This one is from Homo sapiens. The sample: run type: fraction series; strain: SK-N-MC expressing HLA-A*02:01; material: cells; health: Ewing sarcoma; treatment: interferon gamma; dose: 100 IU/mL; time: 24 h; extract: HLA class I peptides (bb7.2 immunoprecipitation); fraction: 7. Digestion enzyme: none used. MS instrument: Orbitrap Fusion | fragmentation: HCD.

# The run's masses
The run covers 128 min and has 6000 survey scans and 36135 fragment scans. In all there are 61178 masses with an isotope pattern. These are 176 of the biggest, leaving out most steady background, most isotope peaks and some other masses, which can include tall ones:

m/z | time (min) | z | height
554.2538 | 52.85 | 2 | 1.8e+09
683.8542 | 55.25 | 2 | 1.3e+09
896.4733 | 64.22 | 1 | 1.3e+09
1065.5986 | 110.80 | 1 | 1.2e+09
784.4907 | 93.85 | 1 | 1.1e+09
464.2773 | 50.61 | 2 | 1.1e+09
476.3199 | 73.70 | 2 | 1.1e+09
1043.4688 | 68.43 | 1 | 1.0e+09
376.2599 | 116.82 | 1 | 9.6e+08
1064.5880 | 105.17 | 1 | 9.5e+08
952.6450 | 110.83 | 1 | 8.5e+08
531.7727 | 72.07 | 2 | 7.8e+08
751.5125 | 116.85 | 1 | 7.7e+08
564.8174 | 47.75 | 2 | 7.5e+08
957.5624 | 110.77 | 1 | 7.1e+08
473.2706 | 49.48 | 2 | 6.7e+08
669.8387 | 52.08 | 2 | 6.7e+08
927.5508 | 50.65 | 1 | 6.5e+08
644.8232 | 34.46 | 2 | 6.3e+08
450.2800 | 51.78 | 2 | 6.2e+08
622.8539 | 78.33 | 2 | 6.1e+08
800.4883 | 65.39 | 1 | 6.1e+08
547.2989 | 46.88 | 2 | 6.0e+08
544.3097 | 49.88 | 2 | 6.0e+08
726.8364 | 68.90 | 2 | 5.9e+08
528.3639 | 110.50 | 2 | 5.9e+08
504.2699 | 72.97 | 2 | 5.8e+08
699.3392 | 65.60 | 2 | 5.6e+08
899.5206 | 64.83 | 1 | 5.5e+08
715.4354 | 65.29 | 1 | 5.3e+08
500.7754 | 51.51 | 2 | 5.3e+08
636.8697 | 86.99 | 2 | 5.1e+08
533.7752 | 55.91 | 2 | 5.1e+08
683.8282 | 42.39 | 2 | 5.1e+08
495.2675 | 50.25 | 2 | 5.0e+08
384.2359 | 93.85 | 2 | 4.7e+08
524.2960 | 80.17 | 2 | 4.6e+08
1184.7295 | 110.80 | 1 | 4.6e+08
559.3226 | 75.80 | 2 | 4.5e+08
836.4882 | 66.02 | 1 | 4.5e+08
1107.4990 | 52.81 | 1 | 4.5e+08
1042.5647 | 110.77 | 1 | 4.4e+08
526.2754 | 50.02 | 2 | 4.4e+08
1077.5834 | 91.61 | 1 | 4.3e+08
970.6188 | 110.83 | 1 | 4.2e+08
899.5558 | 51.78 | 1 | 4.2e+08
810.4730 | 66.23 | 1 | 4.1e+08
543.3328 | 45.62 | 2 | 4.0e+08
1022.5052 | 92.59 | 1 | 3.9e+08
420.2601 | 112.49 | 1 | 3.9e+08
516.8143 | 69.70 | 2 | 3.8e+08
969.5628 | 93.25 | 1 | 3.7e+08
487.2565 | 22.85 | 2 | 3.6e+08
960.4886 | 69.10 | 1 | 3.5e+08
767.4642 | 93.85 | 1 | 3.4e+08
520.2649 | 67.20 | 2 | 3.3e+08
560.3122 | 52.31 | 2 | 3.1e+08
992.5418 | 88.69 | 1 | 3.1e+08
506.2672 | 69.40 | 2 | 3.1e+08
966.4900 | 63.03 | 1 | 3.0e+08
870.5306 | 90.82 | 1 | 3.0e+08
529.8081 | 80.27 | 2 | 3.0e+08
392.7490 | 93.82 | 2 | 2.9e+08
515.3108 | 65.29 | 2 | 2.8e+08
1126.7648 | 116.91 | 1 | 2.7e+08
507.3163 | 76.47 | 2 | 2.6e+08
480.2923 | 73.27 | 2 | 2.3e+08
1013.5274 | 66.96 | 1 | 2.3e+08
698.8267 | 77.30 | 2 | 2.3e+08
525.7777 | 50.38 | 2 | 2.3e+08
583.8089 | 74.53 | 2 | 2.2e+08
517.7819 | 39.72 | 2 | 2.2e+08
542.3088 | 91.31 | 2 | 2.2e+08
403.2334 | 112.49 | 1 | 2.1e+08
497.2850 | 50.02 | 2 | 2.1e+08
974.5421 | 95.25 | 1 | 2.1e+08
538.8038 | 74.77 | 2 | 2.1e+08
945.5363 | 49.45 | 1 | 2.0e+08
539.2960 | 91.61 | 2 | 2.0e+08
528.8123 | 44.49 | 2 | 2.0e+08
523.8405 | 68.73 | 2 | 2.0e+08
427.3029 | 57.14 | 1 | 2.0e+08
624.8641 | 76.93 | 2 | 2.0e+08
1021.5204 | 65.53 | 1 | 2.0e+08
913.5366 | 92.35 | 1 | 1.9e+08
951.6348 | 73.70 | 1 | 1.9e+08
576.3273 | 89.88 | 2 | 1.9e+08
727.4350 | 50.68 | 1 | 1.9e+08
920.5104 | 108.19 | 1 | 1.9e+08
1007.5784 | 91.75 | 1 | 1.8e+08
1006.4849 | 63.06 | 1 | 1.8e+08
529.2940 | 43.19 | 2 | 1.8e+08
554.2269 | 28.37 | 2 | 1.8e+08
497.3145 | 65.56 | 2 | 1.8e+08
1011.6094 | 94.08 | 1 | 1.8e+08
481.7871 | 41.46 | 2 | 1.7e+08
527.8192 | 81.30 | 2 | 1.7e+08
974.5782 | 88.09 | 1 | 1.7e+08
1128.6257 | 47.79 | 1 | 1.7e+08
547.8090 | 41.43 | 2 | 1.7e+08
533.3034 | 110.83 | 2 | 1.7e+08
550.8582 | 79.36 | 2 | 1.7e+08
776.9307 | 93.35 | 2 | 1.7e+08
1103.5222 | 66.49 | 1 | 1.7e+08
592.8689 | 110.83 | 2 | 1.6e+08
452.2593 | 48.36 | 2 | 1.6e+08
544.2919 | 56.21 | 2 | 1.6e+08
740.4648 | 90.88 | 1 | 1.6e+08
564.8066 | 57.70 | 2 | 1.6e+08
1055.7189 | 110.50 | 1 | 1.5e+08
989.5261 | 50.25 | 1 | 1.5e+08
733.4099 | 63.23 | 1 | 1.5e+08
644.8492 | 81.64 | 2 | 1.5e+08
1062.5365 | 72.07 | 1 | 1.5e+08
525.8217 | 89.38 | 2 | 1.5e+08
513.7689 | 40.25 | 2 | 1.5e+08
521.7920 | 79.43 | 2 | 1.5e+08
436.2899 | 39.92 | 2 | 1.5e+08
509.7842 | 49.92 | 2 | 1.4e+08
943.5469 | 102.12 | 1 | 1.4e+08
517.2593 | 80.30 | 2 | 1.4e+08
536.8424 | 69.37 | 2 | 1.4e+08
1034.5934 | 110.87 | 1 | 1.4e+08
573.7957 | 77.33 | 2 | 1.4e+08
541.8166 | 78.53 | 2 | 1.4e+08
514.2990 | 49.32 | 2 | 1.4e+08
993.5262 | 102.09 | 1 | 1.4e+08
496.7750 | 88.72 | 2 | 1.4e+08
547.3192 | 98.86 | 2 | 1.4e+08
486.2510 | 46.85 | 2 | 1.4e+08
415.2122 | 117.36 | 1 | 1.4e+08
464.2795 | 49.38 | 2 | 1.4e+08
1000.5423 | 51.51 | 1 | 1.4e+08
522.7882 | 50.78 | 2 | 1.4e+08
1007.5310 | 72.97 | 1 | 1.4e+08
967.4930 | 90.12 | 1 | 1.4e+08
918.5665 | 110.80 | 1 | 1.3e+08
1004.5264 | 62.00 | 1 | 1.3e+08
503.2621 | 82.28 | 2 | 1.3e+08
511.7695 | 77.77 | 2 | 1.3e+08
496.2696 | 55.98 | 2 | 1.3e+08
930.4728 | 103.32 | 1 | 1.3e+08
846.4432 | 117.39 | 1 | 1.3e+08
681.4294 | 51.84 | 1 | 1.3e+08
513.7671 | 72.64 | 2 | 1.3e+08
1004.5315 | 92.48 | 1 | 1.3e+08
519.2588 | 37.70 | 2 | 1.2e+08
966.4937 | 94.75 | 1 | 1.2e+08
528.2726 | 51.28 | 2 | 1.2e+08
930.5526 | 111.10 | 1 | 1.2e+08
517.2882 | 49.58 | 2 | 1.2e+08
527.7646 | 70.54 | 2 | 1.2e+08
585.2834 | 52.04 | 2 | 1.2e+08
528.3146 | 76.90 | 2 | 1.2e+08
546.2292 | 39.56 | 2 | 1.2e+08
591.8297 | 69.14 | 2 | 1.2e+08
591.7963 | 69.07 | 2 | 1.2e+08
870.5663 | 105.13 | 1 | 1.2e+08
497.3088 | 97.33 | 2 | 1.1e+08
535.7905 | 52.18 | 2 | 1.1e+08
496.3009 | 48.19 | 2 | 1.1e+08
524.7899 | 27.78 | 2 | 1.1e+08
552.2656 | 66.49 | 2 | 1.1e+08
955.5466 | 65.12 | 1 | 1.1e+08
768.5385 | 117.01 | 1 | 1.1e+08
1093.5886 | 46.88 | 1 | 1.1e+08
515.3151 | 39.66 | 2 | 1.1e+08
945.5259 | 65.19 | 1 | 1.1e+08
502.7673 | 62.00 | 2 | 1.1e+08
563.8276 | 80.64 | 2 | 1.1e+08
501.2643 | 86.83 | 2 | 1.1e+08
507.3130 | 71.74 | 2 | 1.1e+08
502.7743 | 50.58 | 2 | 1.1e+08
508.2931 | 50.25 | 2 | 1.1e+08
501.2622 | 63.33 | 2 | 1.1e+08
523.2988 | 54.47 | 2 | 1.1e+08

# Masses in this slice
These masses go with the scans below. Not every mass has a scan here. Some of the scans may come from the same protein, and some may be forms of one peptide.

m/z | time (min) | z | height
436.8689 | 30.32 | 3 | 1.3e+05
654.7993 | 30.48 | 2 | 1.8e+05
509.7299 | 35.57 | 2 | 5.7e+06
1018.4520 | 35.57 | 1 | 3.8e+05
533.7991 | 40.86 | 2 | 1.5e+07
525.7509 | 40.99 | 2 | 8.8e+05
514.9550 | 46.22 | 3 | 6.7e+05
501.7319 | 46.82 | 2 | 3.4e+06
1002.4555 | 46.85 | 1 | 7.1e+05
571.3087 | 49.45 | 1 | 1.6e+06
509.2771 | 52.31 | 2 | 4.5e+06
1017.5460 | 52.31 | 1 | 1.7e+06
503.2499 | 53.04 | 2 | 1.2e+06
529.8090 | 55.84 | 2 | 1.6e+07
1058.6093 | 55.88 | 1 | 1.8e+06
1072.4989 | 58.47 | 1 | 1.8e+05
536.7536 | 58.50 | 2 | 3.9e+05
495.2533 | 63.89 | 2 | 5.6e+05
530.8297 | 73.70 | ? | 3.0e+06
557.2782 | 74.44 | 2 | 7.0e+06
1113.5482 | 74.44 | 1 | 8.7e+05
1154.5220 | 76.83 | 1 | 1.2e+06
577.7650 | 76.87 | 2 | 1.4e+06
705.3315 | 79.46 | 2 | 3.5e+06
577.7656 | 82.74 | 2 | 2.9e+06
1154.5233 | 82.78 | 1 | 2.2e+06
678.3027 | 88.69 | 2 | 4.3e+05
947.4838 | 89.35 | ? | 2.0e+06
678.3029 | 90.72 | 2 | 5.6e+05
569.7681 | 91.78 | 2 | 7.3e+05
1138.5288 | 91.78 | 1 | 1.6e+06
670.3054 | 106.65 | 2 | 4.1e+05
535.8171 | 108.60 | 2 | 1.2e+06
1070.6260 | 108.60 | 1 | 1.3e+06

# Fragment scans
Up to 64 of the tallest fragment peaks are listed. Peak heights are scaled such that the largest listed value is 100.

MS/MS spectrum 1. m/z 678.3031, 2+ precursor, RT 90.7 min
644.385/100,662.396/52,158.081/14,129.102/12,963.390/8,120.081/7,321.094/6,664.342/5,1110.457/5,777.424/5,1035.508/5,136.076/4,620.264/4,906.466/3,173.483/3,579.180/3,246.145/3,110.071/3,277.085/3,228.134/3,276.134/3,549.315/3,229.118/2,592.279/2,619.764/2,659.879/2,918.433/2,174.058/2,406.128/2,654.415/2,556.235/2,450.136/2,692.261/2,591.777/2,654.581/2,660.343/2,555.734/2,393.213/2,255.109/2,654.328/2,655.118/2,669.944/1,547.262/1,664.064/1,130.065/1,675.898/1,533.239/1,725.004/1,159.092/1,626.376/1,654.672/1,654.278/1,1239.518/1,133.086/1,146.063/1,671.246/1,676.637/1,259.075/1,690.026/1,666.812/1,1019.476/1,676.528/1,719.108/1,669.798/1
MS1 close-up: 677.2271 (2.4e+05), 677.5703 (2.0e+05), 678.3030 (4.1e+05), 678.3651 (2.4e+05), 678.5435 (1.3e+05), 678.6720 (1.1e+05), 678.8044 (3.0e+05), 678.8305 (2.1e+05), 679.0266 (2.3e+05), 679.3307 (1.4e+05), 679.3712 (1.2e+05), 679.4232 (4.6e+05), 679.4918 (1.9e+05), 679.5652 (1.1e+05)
Putative peptide: [+42.0106]-MM[+15.9949]EEIDRFQV
Match confidence: very high
From: Protein FAM219A (FAM219A, Q8IW50)
What each peak is:
120.081: immonium F
146.063: a1
174.058: b1
228.134: y2-H2O
229.118: y2-NH3
246.145: y2
321.094: b2
393.213: y3
406.128: int M[+15.9949]EE
450.136: b3
547.262: int DRFQ
549.315: y4
555.734: b8++
556.235: b8++ iso1
579.180: b4
591.777: y9++
592.279: y9++ iso1
619.764: b9++
664.342: y5
692.261: b5
777.424: y6
906.466: y7
963.390: b7
1035.508: y8
1110.457: b8

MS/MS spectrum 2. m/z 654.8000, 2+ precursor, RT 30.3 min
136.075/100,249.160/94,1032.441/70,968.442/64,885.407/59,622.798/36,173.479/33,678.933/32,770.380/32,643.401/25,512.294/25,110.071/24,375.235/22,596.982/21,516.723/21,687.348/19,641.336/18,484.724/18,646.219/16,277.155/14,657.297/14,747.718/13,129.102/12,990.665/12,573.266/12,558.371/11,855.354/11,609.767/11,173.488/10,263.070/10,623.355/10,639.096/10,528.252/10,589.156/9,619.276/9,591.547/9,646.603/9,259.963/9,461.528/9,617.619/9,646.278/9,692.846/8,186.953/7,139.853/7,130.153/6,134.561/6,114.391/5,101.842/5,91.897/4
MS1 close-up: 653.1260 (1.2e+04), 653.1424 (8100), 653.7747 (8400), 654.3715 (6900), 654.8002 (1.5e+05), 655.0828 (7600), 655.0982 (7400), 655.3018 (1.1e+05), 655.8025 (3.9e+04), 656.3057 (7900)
Putative peptide: YIM[+15.9949]DEEHSRL
Match confidence: very high
From: Steroid hormone receptor ERR2 (ESRRB, O95718)
What each peak is:
110.071: immonium H
136.075: immonium Y
249.160: a2
263.070: int M[+15.9949]D
277.155: b2
375.235: y3
484.724: y8-CH4SO++
512.294: y4
516.723: y8++
573.266: y9++
622.798: precursor-CH4SO++
641.336: y5
646.278: precursor-NH3++
770.380: y6
885.407: y7
968.442: y8-CH4SO
1032.441: y8

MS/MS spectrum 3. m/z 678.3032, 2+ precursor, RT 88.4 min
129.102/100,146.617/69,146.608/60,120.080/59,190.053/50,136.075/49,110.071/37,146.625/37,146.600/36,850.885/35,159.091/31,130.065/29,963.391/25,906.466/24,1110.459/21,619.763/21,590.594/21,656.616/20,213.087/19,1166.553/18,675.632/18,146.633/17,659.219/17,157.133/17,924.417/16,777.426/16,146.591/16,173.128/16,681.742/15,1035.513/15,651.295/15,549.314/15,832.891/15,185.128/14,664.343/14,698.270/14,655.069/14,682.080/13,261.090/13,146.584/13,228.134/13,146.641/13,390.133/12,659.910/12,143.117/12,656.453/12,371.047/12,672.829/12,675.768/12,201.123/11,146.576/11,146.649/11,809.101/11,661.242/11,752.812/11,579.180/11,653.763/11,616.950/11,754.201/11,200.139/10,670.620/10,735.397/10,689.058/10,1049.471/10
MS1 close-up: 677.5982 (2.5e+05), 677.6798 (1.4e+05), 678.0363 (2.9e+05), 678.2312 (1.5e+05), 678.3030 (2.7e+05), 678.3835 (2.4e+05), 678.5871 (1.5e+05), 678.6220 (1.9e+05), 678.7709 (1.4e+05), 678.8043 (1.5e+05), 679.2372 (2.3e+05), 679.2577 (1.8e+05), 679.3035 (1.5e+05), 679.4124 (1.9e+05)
Same precursor as scan 1, but 2 min earlier. A modification may sit on another residue here, which would move the fragments between the two sites. Shared peaks include that scan's b7, b8, b9++, y4, y5, y6, y7 and y8.
Putative peptide: [+42.0106]-M[+15.9949]MEEIDRFQV
Match confidence: very high
From: Protein FAM219A (FAM219A, Q8IW50)
What each peak is:
120.080: immonium F
190.053: b1
228.134: y2-H2O
390.133: int MEE
549.314: y4
579.180: b4
619.763: b9++
664.343: y5
777.426: y6
906.466: y7
963.391: b7
1035.513: y8
1110.459: b8
1166.553: y9

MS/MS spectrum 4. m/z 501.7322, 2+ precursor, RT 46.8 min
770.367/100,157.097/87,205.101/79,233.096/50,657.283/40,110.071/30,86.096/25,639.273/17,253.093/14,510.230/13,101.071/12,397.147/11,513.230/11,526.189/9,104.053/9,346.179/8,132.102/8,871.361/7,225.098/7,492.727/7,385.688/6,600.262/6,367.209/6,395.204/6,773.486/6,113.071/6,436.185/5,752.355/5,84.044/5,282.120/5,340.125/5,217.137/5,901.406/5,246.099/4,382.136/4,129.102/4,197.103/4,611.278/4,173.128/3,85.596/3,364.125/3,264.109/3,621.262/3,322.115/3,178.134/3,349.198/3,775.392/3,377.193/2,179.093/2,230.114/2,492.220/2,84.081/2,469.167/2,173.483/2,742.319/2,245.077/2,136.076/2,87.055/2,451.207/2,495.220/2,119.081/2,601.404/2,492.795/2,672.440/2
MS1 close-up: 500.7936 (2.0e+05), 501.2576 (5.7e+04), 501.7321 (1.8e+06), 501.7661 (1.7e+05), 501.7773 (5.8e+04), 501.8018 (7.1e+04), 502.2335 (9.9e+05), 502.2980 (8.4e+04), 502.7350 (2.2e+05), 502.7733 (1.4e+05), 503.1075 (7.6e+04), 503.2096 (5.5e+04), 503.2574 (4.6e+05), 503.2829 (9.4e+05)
Putative peptide: TMLGSHDEL
Match confidence: very high
From: DNA-directed RNA polymerase I subunit RPA1 (POLR1A, O95602)
What each peak is:
84.044: immonium E-H2O
86.096: immonium L/I
104.053: immonium M
110.071: immonium H
132.102: y1
197.103: int SH-CO
205.101: a2
225.098: int SH
233.096: b2
245.077: int DE
253.093: int HD
264.109: int GSH-H2O
282.120: int GSH
322.115: int SHD-H2O
340.125: int SHD
346.179: b3
364.125: int HDE-H2O
382.136: int HDE
385.688: y7++
395.204: int LGSH
397.147: int GSHD
436.185: b8++
451.207: y8++
469.167: int SHDE
492.727: precursor-H2O++
495.220: y4-H2O
513.230: y4
600.262: y5
639.273: y6-H2O
657.283: y6
742.319: b7
752.355: y7-H2O
770.367: y7
871.361: b8
901.406: y8

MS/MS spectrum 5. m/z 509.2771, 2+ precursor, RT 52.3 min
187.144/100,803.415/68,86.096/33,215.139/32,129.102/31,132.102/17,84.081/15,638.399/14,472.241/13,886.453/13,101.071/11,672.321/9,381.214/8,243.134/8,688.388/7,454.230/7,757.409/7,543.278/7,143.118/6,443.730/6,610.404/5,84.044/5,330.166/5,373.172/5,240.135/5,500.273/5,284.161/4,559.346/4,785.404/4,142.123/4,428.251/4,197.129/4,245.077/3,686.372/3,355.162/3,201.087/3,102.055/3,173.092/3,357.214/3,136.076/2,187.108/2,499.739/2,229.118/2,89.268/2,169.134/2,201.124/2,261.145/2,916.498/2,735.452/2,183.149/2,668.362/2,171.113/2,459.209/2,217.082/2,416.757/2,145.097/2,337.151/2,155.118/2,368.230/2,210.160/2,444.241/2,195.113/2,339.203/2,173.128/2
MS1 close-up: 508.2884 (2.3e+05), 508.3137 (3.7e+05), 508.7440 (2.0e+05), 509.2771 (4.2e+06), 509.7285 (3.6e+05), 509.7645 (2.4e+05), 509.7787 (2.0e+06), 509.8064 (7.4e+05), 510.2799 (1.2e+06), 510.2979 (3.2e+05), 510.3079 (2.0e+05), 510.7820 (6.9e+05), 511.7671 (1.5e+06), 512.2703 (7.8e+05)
Putative peptide: TLDEKVAEL
Match confidence: very high
From: Melanoma-associated antigen C2 (MAGEC2, Q9UBF1)
What each peak is:
84.044: immonium E-H2O
84.081: immonium K-NH3
86.096: immonium L/I
102.055: immonium E
132.102: y1
143.118: int VA-CO
171.113: int VA
173.092: int AE-CO
187.144: a2
197.129: b2-H2O
201.087: int AE
201.124: int LD-CO
215.139: b2
217.082: int DE-CO
229.118: int LD
243.134: y2-H2O
245.077: int DE
261.145: y2
330.166: b3
339.203: int EKV-H2O
355.162: int DEK-H2O
357.214: int EKV
373.172: int DEK
428.251: int EKVA
443.730: b8++
459.209: b4
472.241: int DEKV
500.273: precursor-H2O++
559.346: y5
668.362: b6-H2O
686.372: b6
688.388: y6
757.409: b7
785.404: y7-H2O
803.415: y7
886.453: b8
916.498: y8

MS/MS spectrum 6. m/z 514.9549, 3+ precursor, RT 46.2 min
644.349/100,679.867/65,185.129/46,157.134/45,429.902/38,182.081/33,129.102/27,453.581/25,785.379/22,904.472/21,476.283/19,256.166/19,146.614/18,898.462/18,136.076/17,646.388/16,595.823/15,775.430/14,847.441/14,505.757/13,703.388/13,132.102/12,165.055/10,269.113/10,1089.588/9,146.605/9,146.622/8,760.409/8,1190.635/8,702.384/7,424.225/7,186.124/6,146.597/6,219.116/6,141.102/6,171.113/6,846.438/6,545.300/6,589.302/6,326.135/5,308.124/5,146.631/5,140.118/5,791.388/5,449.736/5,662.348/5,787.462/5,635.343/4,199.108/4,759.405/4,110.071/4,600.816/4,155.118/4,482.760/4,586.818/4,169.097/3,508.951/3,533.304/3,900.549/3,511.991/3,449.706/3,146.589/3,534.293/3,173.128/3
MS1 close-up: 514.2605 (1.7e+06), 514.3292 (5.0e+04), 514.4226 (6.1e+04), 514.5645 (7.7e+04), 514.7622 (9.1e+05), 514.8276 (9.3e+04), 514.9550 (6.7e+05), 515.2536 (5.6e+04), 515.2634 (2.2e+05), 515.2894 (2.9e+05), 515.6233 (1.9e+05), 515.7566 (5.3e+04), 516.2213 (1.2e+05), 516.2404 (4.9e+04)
Putative peptide: ALAPTGKEEGLSTRL
Match confidence: very high
From: Vesicle-associated membrane protein-associated protein B/C (VAPB, O95292)
What each peak is:
132.102: y1
141.102: int AP-CO
157.134: a2
169.097: int AP
171.113: int GL
185.129: b2
186.124: y3-H2O++
199.108: int PT
256.166: b3
429.902: y12+++
453.581: y13+++
476.283: y4
508.951: precursor-H2O+++
534.293: b11++
545.300: y10++
586.818: y11-H2O++
595.823: y11++
635.343: y12-H2O++
644.349: y12++
646.388: y6
679.867: y13++
775.430: y7
904.472: y8
1089.588: y10
1190.635: y11

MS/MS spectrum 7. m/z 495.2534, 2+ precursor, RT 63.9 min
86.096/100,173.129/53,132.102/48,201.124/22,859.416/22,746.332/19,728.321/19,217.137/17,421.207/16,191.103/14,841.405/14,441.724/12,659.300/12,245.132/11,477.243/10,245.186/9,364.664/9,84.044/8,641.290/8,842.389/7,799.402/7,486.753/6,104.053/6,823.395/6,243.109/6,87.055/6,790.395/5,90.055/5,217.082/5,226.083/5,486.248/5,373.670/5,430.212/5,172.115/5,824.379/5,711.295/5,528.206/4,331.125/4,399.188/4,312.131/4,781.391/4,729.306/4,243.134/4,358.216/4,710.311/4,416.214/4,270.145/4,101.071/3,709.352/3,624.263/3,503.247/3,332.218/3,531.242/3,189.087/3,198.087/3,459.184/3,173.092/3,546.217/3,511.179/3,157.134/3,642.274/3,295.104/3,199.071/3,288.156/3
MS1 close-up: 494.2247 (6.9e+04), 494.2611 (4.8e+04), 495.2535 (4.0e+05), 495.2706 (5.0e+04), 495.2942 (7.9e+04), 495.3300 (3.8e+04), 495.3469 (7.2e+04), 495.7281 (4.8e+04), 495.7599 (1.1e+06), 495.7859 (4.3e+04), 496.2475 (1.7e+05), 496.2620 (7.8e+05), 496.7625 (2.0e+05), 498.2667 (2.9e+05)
Putative peptide: MLLEGGPTTA
Match confidence: very high
From: E3 ubiquitin-protein ligase TRIM37 (TRIM37, O94972)
What each peak is:
84.044: immonium E-H2O
86.096: immonium L/I
90.055: y1
104.053: immonium M
173.092: y2-H2O
191.103: y2
217.137: a2
245.132: b2
358.216: b3
486.248: precursor-H2O++
503.247: y6
781.391: b8-H2O
799.402: b8
Probably mixed in: SLSENQSLL, 2+, precursor 495.76. Ions: y1 132.102, b2 201.124, y2 245.186, b3 288.156, y3 332.218, b5 531.242, b6 659.300, b7 746.332, y7 790.395, b8 859.416

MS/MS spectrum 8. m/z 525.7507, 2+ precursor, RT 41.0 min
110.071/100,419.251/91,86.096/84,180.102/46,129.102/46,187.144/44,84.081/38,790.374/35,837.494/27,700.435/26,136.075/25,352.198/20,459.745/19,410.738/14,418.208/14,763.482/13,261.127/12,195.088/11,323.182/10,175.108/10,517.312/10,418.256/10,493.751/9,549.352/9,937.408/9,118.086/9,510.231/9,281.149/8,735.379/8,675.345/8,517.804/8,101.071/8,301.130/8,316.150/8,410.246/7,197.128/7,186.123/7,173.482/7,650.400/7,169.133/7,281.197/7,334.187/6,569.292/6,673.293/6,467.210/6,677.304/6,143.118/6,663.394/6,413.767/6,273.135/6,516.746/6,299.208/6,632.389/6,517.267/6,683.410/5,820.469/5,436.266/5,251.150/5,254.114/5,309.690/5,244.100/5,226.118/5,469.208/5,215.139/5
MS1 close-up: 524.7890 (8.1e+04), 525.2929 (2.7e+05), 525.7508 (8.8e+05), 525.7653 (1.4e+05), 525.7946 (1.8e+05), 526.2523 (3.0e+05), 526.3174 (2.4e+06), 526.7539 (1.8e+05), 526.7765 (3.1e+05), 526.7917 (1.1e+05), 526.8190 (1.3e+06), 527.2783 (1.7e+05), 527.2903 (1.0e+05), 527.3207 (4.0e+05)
Putative peptide: LM[+15.9949]DGTVHYV
Match confidence: very high
From: Intraflagellar transport protein 140 homolog (IFT140, Q96RY7)
What each peak is:
86.096: immonium L/I
110.071: immonium H
118.086: y1
136.075: immonium Y
197.128: b2-CH4SO
261.127: b2
281.149: y2
418.208: y3
467.210: b8++
469.208: y8++
493.751: precursor-CH4SO++
516.746: precursor-H2O++
569.292: b6-CH4SO
675.345: y6
790.374: y7
937.408: y8
Probably mixed in: TLHGKILNGV, 2+, precursor 526.32. Ions: y2 175.108, b2 215.139, b3 352.198, b6 650.400, y7 700.435, b7 763.482, y8 837.494

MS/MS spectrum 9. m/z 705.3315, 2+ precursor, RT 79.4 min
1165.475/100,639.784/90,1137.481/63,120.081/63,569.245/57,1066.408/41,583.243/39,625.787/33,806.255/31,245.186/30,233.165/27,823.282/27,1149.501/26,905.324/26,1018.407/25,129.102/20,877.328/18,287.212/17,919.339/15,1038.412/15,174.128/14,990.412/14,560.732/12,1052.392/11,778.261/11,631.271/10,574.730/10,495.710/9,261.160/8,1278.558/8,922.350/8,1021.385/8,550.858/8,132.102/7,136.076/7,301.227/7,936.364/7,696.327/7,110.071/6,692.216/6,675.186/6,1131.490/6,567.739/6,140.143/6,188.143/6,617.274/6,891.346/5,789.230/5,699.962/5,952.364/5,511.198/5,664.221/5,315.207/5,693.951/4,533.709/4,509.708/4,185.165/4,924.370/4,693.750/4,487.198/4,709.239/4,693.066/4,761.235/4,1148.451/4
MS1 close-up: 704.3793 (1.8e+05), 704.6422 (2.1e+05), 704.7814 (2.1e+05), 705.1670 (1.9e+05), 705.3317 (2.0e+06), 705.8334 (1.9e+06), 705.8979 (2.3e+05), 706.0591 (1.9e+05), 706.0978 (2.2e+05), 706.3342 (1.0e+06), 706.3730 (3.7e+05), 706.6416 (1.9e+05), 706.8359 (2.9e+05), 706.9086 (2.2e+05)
Putative peptide: no confident match

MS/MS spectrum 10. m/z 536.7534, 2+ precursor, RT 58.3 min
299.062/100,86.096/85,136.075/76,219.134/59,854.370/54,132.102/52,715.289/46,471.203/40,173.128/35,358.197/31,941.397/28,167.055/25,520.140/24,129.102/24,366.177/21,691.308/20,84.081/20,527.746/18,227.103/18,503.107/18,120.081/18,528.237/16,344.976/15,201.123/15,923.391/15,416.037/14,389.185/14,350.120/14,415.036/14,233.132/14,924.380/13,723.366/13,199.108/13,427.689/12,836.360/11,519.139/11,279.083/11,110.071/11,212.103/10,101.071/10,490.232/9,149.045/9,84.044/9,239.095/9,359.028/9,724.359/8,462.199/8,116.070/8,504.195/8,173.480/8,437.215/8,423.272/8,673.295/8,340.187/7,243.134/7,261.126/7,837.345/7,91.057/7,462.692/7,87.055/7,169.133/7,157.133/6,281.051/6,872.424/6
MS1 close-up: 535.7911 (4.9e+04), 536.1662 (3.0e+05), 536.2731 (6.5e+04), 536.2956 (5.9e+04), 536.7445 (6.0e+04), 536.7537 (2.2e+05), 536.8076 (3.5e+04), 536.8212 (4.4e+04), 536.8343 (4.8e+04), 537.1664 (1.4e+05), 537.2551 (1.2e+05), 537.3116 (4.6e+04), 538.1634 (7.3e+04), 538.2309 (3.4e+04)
Putative peptide: M[+15.9949]LQTSNYSL
Match confidence: very high
From: Transmembrane protein 138 (TMEM138, Q9NPI0)
What each peak is:
84.044: immonium Q-NH3
86.096: immonium L/I
87.055: immonium N
101.071: immonium Q
132.102: y1
136.075: immonium Y
201.123: y2-H2O
219.134: y2
233.132: a2
261.126: b2
389.185: b3
490.232: b4
527.746: precursor-H2O++
528.237: precursor-NH3++
673.295: b6-H2O
691.308: b6
836.360: b7-H2O
837.345: b7-NH3
854.370: b7
923.391: b8-H2O
924.380: b8-NH3
941.397: b8

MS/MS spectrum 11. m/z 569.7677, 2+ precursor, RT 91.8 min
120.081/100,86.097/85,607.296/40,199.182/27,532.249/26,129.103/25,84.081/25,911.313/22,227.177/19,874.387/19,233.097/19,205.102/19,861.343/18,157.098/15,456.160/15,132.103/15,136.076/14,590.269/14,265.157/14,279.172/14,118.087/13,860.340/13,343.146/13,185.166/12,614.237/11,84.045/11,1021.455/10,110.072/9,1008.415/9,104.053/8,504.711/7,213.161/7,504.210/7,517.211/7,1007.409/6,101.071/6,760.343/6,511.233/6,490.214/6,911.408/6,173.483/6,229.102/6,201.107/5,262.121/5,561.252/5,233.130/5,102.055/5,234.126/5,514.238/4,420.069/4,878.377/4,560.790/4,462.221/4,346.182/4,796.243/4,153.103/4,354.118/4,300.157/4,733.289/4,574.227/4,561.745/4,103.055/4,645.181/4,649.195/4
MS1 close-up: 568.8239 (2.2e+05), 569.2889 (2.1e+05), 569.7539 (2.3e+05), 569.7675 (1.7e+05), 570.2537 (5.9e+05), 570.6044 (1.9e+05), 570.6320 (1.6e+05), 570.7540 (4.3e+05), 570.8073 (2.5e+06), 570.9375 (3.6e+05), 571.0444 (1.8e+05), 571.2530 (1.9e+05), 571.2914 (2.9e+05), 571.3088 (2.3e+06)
Putative peptide: TMIGEPMNFV
Match confidence: very high
From: CDC42 small effector protein 1 (CDC42SE1, Q9NRR8)
What each peak is:
84.045: immonium E-H2O
86.097: immonium L/I
102.055: immonium E
104.053: immonium M
118.087: y1
120.081: immonium F
201.107: int PM-CO
205.102: a2
229.102: int PM
233.097: b2
234.126: int NF-CO
262.121: int NF
265.157: y2
300.157: int IGE
343.146: int PMN
346.182: b3
490.214: int PMNF
514.238: b5-H2O
532.249: b5
561.252: precursor-NH3++
590.269: y5-NH3
607.296: y5
760.343: b7
874.387: b8
1021.455: b9

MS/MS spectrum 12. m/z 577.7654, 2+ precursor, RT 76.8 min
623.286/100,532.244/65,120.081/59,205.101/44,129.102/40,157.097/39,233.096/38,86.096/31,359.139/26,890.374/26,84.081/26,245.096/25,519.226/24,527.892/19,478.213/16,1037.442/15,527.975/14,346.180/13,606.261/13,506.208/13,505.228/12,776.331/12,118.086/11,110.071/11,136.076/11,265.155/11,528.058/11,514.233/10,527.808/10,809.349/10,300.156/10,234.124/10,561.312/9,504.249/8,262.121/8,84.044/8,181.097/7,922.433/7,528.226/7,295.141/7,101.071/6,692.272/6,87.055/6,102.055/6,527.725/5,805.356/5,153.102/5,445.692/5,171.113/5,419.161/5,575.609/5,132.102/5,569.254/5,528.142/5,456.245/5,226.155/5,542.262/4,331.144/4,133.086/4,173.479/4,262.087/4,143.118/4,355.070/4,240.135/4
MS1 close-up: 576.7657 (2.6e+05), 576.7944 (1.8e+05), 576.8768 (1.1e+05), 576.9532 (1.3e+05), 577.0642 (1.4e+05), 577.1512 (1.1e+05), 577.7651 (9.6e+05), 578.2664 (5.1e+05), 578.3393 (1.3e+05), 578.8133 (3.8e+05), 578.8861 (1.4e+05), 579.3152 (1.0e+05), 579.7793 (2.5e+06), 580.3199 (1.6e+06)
Compared with scan 11, the neutral mass is about 16.00 Da heavier. Shared peaks include scan 11's b2, b3, b5, y1 and y2. Shifted by that mass: scan 11's b7 to 776.331, b8 to 890.374, b9 to 1037.442, y5 to 623.286.
Putative peptide: TMIGEPM[+15.9949]NFV
Match confidence: very high
From: CDC42 small effector protein 1 (CDC42SE1, Q9NRR8)
What each peak is:
84.044: immonium E-H2O
86.096: immonium L/I
87.055: immonium N
102.055: immonium E
118.086: y1
120.081: immonium F
143.118: int IG-CO
171.113: int IG
205.101: a2
233.096: b2
234.124: int NF-CO
245.096: int PM[+15.9949]
262.087: int M[+15.9949]N
262.121: int NF
265.155: y2
300.156: int IGE
346.180: b3
359.139: int PM[+15.9949]N
504.249: a5
506.208: int PM[+15.9949]NF
514.233: b5-H2O
532.244: b5
569.254: precursor-NH3++
606.261: y5-NH3
623.286: y5
776.331: b7
809.349: y7
890.374: b8
922.433: y8
1037.442: b9

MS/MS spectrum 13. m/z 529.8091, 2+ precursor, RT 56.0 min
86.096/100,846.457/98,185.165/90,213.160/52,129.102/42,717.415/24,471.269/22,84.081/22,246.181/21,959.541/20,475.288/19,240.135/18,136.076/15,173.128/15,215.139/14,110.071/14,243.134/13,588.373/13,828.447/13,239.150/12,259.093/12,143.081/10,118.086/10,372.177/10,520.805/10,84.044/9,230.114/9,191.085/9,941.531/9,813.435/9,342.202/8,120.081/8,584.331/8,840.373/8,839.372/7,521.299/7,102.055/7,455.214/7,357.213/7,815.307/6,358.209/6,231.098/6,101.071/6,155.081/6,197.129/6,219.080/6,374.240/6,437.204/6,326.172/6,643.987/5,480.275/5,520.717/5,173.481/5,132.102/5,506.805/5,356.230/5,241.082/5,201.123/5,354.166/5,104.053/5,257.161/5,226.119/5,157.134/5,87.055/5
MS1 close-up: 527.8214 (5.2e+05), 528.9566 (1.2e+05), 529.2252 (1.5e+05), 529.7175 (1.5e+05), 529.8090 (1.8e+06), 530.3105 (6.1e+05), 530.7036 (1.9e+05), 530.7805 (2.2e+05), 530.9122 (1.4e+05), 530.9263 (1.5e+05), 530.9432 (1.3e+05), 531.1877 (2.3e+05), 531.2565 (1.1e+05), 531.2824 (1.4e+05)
Putative peptide: VLEELTQKV
Match confidence: very high
From: Tyrosine-protein phosphatase non-receptor type 14 (PTPN14, Q15678)
What each peak is:
84.044: immonium E-H2O
84.081: immonium K-NH3
86.096: immonium L/I
101.071: immonium Q
102.055: immonium E
118.086: y1
185.165: a2
197.129: int LT-H2O
213.160: b2
215.139: int LT
230.114: int TQ
231.098: int EE-CO
241.082: int EE-H2O
243.134: int LE
246.181: y2
257.161: int QK
259.093: int EE
342.202: b3
354.166: int LEE-H2O
356.230: y3-H2O
357.213: y3-NH3
358.209: int TQK
372.177: int LEE
374.240: y3
471.269: b8++
475.288: y4
480.275: y8++
520.805: precursor-H2O++
521.299: precursor-NH3++
584.331: b5
588.373: y5
717.415: y6
813.435: b7
828.447: y7-H2O
846.457: y7
941.531: b8
959.541: y8

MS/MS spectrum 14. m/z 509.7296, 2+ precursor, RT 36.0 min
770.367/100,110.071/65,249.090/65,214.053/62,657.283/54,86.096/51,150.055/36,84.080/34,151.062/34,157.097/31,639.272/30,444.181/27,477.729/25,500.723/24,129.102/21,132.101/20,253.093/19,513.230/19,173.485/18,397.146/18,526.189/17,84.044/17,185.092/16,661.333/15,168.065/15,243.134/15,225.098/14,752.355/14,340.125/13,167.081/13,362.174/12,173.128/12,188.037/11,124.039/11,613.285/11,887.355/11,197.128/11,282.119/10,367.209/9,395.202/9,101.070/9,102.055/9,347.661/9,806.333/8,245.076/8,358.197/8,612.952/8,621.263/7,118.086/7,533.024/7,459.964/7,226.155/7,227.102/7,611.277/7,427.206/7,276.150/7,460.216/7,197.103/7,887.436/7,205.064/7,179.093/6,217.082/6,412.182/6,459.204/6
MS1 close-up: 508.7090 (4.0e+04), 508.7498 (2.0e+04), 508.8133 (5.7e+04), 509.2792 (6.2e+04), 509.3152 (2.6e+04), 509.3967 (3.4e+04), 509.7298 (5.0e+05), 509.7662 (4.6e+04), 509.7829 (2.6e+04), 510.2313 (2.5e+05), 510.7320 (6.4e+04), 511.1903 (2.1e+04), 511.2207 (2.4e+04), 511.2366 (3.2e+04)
Compared with scan 4, the neutral mass is about 15.99 Da heavier. The peaks in common include that scan's y1, y4, y6 and y7. Moved by the same mass, divided by the ion's charge: that scan's b2 to 249.090, b3 to 362.174, b8 to 887.355, b8++ to 444.181, y8++ to 459.204.
Putative peptide: TM[+15.9949]LGSHDEL
Match confidence: very high
From: DNA-directed RNA polymerase I subunit RPA1 (POLR1A, O95602)
What each peak is:
84.044: immonium E-H2O
86.096: immonium L/I
102.055: immonium E
110.071: immonium H
132.101: y1
185.092: b2-CH4SO
197.103: int SH-CO
217.082: int DE-CO
225.098: int SH
243.134: y2-H2O
245.076: int DE
249.090: b2
253.093: int HD
282.119: int GSH
340.125: int SHD
362.174: b3
395.202: int LGSH
397.146: int GSHD
427.206: y8-CH4SO++
444.181: b8++
459.204: y8++
477.729: precursor-CH4SO++
500.723: precursor-H2O++
513.230: y4
639.272: y6-H2O
657.283: y6
752.355: y7-H2O
770.367: y7
887.355: b8

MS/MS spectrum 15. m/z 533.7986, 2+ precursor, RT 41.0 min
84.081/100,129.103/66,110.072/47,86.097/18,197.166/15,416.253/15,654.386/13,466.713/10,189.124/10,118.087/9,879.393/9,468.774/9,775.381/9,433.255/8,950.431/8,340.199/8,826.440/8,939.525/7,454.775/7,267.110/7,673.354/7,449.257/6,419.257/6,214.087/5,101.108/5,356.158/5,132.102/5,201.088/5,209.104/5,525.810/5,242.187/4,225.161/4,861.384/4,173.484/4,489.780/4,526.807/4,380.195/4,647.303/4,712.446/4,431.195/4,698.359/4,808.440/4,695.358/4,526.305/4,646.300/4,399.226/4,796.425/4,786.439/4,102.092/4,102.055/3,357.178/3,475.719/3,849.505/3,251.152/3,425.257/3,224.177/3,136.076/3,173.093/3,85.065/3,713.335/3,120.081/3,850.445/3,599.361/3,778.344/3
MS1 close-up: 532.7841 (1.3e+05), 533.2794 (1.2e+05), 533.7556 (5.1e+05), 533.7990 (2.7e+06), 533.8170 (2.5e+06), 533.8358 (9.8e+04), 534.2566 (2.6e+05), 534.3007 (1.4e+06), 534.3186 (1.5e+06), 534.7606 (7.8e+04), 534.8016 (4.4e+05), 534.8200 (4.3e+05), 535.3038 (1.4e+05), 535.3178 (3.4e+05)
Putative peptide: KLQDLLHEA
Match confidence: very low
From: Steroid hormone receptor ERR2 (ESRRB, O95718), if the peptide is right
What each peak is:
84.081: immonium K-NH3
86.097: immonium L/I
101.108: a1
102.055: immonium E
110.072: immonium H
201.088: y2-H2O
224.177: b2-H2O
225.161: b2-NH3
242.187: b2
356.158: y3

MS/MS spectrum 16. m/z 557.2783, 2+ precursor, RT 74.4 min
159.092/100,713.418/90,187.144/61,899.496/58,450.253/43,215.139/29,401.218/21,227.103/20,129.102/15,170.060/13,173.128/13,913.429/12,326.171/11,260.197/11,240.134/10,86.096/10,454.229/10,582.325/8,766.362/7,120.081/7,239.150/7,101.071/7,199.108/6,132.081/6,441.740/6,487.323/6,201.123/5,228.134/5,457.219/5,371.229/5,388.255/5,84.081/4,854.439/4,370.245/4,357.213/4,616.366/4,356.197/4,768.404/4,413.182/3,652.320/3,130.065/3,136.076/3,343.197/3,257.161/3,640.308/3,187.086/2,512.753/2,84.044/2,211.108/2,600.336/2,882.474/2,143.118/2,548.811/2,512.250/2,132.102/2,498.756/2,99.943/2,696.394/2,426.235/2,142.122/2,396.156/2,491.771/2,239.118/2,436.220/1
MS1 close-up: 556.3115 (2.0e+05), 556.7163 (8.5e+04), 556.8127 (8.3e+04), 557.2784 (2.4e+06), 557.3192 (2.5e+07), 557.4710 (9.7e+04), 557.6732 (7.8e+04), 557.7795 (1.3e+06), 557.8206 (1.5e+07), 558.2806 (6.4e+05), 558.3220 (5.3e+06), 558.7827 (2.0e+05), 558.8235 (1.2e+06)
Putative peptide: SLFNGRWYA
Match confidence: high
From: U2 small nuclear ribonucleoprotein auxiliary factor 35 kDa subunit-related protein 1 (ZRSR2P1, Q15695) (or a close relative)
What each peak is:
86.096: immonium L/I
120.081: immonium F
136.076: immonium Y
159.092: immonium W
173.128: a2
201.123: b2
457.219: y7++
512.753: b8++
652.320: y5
766.362: y6
913.429: y7
Probably mixed in: TLWPEVQKL, 2+, precursor 557.32. Ions: y1 132.102, b2 215.139, y2 260.197, y3 388.255, b3 401.218, y4 487.323, y5 616.366, y6 713.418, b7 854.439, y7 899.496

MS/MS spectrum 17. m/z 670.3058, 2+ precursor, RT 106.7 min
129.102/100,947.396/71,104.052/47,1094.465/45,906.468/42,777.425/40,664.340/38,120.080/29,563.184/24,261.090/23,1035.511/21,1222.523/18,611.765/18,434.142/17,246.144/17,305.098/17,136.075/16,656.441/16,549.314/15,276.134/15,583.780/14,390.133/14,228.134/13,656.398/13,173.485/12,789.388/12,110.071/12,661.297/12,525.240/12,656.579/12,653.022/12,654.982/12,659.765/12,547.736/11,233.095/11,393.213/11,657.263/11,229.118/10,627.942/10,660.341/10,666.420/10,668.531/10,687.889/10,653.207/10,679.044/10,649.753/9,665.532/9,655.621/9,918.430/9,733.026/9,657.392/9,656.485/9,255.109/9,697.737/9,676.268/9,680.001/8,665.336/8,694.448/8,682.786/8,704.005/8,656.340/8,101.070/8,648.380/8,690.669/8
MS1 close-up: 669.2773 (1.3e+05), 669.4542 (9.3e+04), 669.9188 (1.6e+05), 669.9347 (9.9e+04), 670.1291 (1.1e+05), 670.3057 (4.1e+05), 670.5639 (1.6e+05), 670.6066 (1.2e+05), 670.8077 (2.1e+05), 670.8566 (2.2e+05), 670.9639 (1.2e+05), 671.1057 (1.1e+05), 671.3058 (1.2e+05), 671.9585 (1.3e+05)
Compared with scan 1, this peptide measures about 15.99 Da lighter. Shared peaks include that scan's y2, y3, y4, y5, y6, y7 and y8. Moved by the same mass: that scan's b2 to 305.098, b3 to 434.142, b4 to 563.184, b5 to 676.268, b7 to 947.396.
Putative peptide: [+42.0106]-MMEEIDRFQV
Match confidence: very high
From: Protein FAM219A (FAM219A, Q8IW50)
What each peak is:
101.070: immonium Q
104.052: immonium M
120.080: immonium F
228.134: y2-H2O
229.118: y2-NH3
233.095: int ME-CO
246.144: y2
261.090: int ME
276.134: int FQ
305.098: b2
390.133: int MEE
393.213: y3
434.142: b3
547.736: b8++
549.314: y4
563.184: b4
583.780: y9++
611.765: b9++
661.297: precursor-H2O++
664.340: y5
676.268: b5
777.425: y6
906.468: y7
947.396: b7
1035.511: y8
1094.465: b8
1222.523: b9

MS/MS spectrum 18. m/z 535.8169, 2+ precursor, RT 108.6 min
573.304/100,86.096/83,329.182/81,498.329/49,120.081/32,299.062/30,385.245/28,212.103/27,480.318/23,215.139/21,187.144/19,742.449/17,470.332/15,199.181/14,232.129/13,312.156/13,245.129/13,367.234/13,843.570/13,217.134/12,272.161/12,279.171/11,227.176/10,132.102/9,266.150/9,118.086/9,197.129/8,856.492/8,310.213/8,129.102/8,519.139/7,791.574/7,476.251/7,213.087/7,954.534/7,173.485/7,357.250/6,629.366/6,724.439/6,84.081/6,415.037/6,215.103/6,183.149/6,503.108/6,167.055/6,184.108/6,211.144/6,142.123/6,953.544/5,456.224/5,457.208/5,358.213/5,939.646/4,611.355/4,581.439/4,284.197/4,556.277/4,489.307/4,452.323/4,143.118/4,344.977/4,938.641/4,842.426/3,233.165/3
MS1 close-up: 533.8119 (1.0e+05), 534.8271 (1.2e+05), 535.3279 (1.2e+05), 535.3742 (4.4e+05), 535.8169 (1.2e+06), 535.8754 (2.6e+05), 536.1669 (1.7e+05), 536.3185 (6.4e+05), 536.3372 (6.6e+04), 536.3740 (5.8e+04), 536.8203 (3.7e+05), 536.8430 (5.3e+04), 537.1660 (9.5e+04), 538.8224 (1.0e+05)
Putative peptide: ITIGIPFPNV
Match confidence: very high
From: Fanconi anemia group J protein (BRIP1, Q9BX63)
What each peak is:
86.096: immonium L/I
118.086: y1
120.081: immonium F
183.149: int IP-CO
184.108: int PN-CO
187.144: a2
197.129: b2-H2O
211.144: int IP
212.103: int PN
215.103: y2-NH3
215.139: b2
217.134: int PF-CO
232.129: y2
245.129: int PF
272.161: int TIG
284.197: int IGI
310.213: b3-H2O
312.156: y3-NH3
329.182: y3
357.250: a4
358.213: int IPF
367.234: b4-H2O
385.245: b4
456.224: int PFPN
470.332: a5
476.251: y4
480.318: b5-H2O
498.329: b5
556.277: y5-NH3
573.304: y5
724.439: b7-H2O
742.449: b7
856.492: y8
953.544: b9

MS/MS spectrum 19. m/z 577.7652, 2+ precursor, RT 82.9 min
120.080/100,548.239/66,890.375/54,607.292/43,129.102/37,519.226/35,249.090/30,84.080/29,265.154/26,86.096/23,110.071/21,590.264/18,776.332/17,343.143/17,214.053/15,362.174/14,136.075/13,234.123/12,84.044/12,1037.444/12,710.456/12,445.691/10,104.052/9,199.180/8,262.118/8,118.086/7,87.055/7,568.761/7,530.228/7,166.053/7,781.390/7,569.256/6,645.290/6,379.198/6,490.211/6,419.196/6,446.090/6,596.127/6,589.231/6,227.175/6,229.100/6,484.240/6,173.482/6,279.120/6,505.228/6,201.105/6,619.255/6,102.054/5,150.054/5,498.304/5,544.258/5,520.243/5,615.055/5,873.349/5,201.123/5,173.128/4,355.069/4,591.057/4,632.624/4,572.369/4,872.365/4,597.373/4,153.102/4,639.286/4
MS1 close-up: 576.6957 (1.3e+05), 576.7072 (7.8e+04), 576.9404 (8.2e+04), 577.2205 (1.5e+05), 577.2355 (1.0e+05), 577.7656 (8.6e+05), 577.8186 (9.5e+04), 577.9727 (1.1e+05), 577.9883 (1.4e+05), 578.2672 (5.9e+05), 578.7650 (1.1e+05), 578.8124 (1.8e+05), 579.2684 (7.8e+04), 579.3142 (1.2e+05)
The same precursor as scan 12, but 6 min later. A modification may sit on another residue here, which would move the fragments between the two sites. Recurring here: scan 12's b7, b8, b9, y1 and y2.
Putative peptide: TM[+15.9949]IGEPMNFV
Match confidence: very high
From: CDC42 small effector protein 1 (CDC42SE1, Q9NRR8)
What each peak is:
84.044: immonium E-H2O
86.096: immonium L/I
87.055: immonium N
102.054: immonium E
104.052: immonium M
118.086: y1
120.080: immonium F
201.105: int PM-CO
229.100: int PM
234.123: int NF-CO
249.090: b2
262.118: int NF
265.154: y2
343.143: int PMN
362.174: b3
379.198: y3
419.196: b4
484.240: b5-CH4SO
490.211: int PMNF
520.243: a5
530.228: b5-H2O
548.239: b5
568.761: precursor-H2O++
569.256: precursor-NH3++
590.264: y5-NH3
607.292: y5
645.290: b6
776.332: b7
872.365: b8-H2O
873.349: b8-NH3
890.375: b8
1037.444: b9

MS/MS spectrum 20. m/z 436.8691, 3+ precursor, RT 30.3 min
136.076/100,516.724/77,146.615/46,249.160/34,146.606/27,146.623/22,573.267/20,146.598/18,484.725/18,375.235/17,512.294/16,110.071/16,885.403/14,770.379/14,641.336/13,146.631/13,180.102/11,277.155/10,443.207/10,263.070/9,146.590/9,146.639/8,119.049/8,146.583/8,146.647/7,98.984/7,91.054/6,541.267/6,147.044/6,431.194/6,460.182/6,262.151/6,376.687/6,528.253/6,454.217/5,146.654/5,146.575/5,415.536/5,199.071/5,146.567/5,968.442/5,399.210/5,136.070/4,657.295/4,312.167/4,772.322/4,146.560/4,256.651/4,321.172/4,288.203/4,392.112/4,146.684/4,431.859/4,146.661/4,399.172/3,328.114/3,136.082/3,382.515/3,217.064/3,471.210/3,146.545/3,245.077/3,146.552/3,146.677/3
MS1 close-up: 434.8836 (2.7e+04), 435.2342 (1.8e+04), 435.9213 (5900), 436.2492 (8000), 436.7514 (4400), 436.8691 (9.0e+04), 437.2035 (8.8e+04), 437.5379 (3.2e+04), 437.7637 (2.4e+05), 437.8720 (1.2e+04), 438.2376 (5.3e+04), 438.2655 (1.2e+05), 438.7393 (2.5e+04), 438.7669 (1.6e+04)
Same neutral mass as scan 2, in a different charge state and at about the same time. Recurring here: that scan's b2, y3, y4, y5, y6, y7, y8++ and y9++.
Putative peptide: YIM[+15.9949]DEEHSRL
Match confidence: very high
From: Steroid hormone receptor ERR2 (ESRRB, O95718)
What each peak is:
110.071: immonium H
136.076: immonium Y
245.077: int DE
249.160: a2
256.651: y4++
263.070: int M[+15.9949]D
277.155: b2
288.203: y2
312.167: y5-H2O++
321.172: y5++
375.235: y3
376.687: y6-H2O++
382.515: y9+++
392.112: int M[+15.9949]DE
415.536: precursor-CH4SO+++
431.194: precursor-NH3+++
443.207: y7++
484.725: y8-CH4SO++
512.294: y4
516.724: y8++
541.267: y9-CH4SO++
573.267: y9++
641.336: y5
770.379: y6
885.403: y7
968.442: y8-CH4SO

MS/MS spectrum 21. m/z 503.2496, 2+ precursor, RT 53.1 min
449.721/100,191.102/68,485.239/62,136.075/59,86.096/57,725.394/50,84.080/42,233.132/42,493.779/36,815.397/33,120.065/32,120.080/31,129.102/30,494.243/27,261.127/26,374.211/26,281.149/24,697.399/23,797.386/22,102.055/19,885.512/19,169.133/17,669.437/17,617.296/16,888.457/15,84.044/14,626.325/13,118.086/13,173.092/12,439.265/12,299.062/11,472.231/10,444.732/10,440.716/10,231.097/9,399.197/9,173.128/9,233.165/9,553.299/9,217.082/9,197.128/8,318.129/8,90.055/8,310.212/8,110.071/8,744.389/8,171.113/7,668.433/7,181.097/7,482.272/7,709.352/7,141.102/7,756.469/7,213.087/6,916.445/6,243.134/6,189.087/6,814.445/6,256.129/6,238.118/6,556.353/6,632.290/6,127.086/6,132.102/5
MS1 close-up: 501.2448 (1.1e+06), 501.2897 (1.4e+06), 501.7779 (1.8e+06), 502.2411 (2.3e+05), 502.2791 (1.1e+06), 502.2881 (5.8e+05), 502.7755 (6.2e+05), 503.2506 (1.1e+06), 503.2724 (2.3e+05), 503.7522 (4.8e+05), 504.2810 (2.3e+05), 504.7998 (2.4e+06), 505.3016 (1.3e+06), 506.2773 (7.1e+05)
Against scan 7, the neutral mass is about 15.99 Da heavier. Recurring here: scan 7's y1 and y2. Shifted by that mass: that scan's b2 to 261.127, b3 to 374.211, b8 to 815.397.
Putative peptide: M[+15.9949]LLEGGPTTA
Match confidence: very high
From: E3 ubiquitin-protein ligase TRIM37 (TRIM37, O94972)
What each peak is:
84.044: immonium E-H2O
86.096: immonium L/I
90.055: y1
102.055: immonium E
173.092: y2-H2O
191.102: y2
197.128: b2-CH4SO
233.132: a2
238.118: int GPT-H2O
256.129: int GPT
261.127: b2
310.212: b3-CH4SO
374.211: b3
485.239: b4-H2O
494.243: precursor-H2O++
553.299: b6-CH4SO
617.296: b6
632.290: y7
797.386: b8-H2O
815.397: b8
916.445: b9

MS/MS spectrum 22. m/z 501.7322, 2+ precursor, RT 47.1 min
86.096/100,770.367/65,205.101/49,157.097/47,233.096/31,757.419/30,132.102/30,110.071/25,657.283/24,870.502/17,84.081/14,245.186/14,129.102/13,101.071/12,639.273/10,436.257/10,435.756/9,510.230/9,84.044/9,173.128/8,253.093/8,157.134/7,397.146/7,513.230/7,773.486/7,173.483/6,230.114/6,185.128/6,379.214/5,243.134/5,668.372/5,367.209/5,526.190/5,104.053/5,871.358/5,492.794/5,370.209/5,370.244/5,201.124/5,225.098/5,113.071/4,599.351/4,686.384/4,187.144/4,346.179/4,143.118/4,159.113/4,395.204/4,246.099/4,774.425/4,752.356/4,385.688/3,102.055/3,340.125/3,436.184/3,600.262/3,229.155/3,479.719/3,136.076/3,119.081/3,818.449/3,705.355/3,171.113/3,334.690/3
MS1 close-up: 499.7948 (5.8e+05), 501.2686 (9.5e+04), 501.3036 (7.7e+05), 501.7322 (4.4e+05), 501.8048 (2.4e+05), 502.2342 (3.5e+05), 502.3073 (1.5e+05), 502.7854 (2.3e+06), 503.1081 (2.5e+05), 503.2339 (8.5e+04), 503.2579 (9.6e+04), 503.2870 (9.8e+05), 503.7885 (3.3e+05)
The same precursor as scan 4 and at about the same time. Shared peaks include that scan's b8, b8++, y1, y4, y5, y6, y7 and y7++.
Putative peptide: TMLGSHDEL
Match confidence: very high
From: DNA-directed RNA polymerase I subunit RPA1 (POLR1A, O95602)
What each peak is:
84.044: immonium E-H2O
86.096: immonium L/I
102.055: immonium E
104.053: immonium M
110.071: immonium H
132.102: y1
143.118: int LG-CO
171.113: int LG
205.101: a2
225.098: int SH
233.096: b2
243.134: y2-H2O
253.093: int HD
340.125: int SHD
346.179: b3
385.688: y7++
395.204: int LGSH
397.146: int GSHD
436.184: b8++
513.230: y4
600.262: y5
639.273: y6-H2O
657.283: y6
752.356: y7-H2O
770.367: y7
871.358: b8
Probably mixed in: KQITQSALL, 2+, precursor 501.30. Ions: y2 245.186, b3 370.244, b5 599.351, b6 686.384, b7 757.419, b8 870.502

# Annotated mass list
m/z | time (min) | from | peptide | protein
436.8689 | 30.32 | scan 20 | YIM[+15.9949]DEEHSRL | ESRRB
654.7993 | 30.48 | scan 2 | YIM[+15.9949]DEEHSRL | ESRRB
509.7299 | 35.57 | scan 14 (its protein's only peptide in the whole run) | TM[+15.9949]LGSHDEL | POLR1A (rests on one peptide)
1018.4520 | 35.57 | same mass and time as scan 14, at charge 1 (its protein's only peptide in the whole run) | TM[+15.9949]LGSHDEL | POLR1A (rests on one peptide)
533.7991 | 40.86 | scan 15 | KLQDLLHEA (only a guess) | ESRRB, if the peptide is right
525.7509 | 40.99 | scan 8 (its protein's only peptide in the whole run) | LM[+15.9949]DGTVHYV | IFT140 (rests on one peptide)
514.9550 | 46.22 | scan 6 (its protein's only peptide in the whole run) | ALAPTGKEEGLSTRL | VAPB (rests on one peptide)
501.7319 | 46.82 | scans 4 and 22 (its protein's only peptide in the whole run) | TMLGSHDEL | POLR1A (rests on one peptide)
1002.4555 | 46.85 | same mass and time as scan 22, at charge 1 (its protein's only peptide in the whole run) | TMLGSHDEL | POLR1A (rests on one peptide)
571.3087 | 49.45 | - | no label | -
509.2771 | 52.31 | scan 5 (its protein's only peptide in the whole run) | TLDEKVAEL | MAGEC2 (rests on one peptide)
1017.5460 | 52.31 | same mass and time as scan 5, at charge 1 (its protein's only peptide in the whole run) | TLDEKVAEL | MAGEC2 (rests on one peptide)
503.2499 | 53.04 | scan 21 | M[+15.9949]LLEGGPTTA | TRIM37
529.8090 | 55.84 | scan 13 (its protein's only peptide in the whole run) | VLEELTQKV | PTPN14 (rests on one peptide)
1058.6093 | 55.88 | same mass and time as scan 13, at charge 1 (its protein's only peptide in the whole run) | VLEELTQKV | PTPN14 (rests on one peptide)
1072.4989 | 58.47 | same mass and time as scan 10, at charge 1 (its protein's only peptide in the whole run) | M[+15.9949]LQTSNYSL | TMEM138 (rests on one peptide)
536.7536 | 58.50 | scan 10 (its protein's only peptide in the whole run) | M[+15.9949]LQTSNYSL | TMEM138 (rests on one peptide)
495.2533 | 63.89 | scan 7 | MLLEGGPTTA | TRIM37
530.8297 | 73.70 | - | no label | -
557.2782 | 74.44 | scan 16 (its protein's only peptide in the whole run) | SLFNGRWYA | ZRSR2P1 (or a close relative) (rests on one peptide)
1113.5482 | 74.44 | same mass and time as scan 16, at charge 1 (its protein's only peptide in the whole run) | SLFNGRWYA | ZRSR2P1 (or a close relative) (rests on one peptide)
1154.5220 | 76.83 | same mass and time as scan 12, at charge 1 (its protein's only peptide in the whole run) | TMIGEPM[+15.9949]NFV | CDC42SE1 (rests on one peptide)
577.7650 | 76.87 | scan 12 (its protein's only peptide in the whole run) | TMIGEPM[+15.9949]NFV | CDC42SE1 (rests on one peptide)
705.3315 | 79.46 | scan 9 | no label | -
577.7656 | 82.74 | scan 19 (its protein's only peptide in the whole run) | TM[+15.9949]IGEPMNFV | CDC42SE1 (rests on one peptide)
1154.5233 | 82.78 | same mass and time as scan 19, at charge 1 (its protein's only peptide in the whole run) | TM[+15.9949]IGEPMNFV | CDC42SE1 (rests on one peptide)
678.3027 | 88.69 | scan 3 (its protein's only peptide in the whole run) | [+42.0106]-M[+15.9949]MEEIDRFQV | FAM219A (rests on one peptide)
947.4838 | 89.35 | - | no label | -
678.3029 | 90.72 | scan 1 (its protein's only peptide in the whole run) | [+42.0106]-MM[+15.9949]EEIDRFQV | FAM219A (rests on one peptide)
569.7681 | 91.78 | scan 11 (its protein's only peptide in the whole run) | TMIGEPMNFV | CDC42SE1 (rests on one peptide)
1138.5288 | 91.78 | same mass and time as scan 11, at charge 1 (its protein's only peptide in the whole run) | TMIGEPMNFV | CDC42SE1 (rests on one peptide)
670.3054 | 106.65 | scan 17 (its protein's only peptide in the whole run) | [+42.0106]-MMEEIDRFQV | FAM219A (rests on one peptide)
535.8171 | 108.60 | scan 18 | ITIGIPFPNV | BRIP1
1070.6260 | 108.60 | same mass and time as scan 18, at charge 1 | ITIGIPFPNV | BRIP1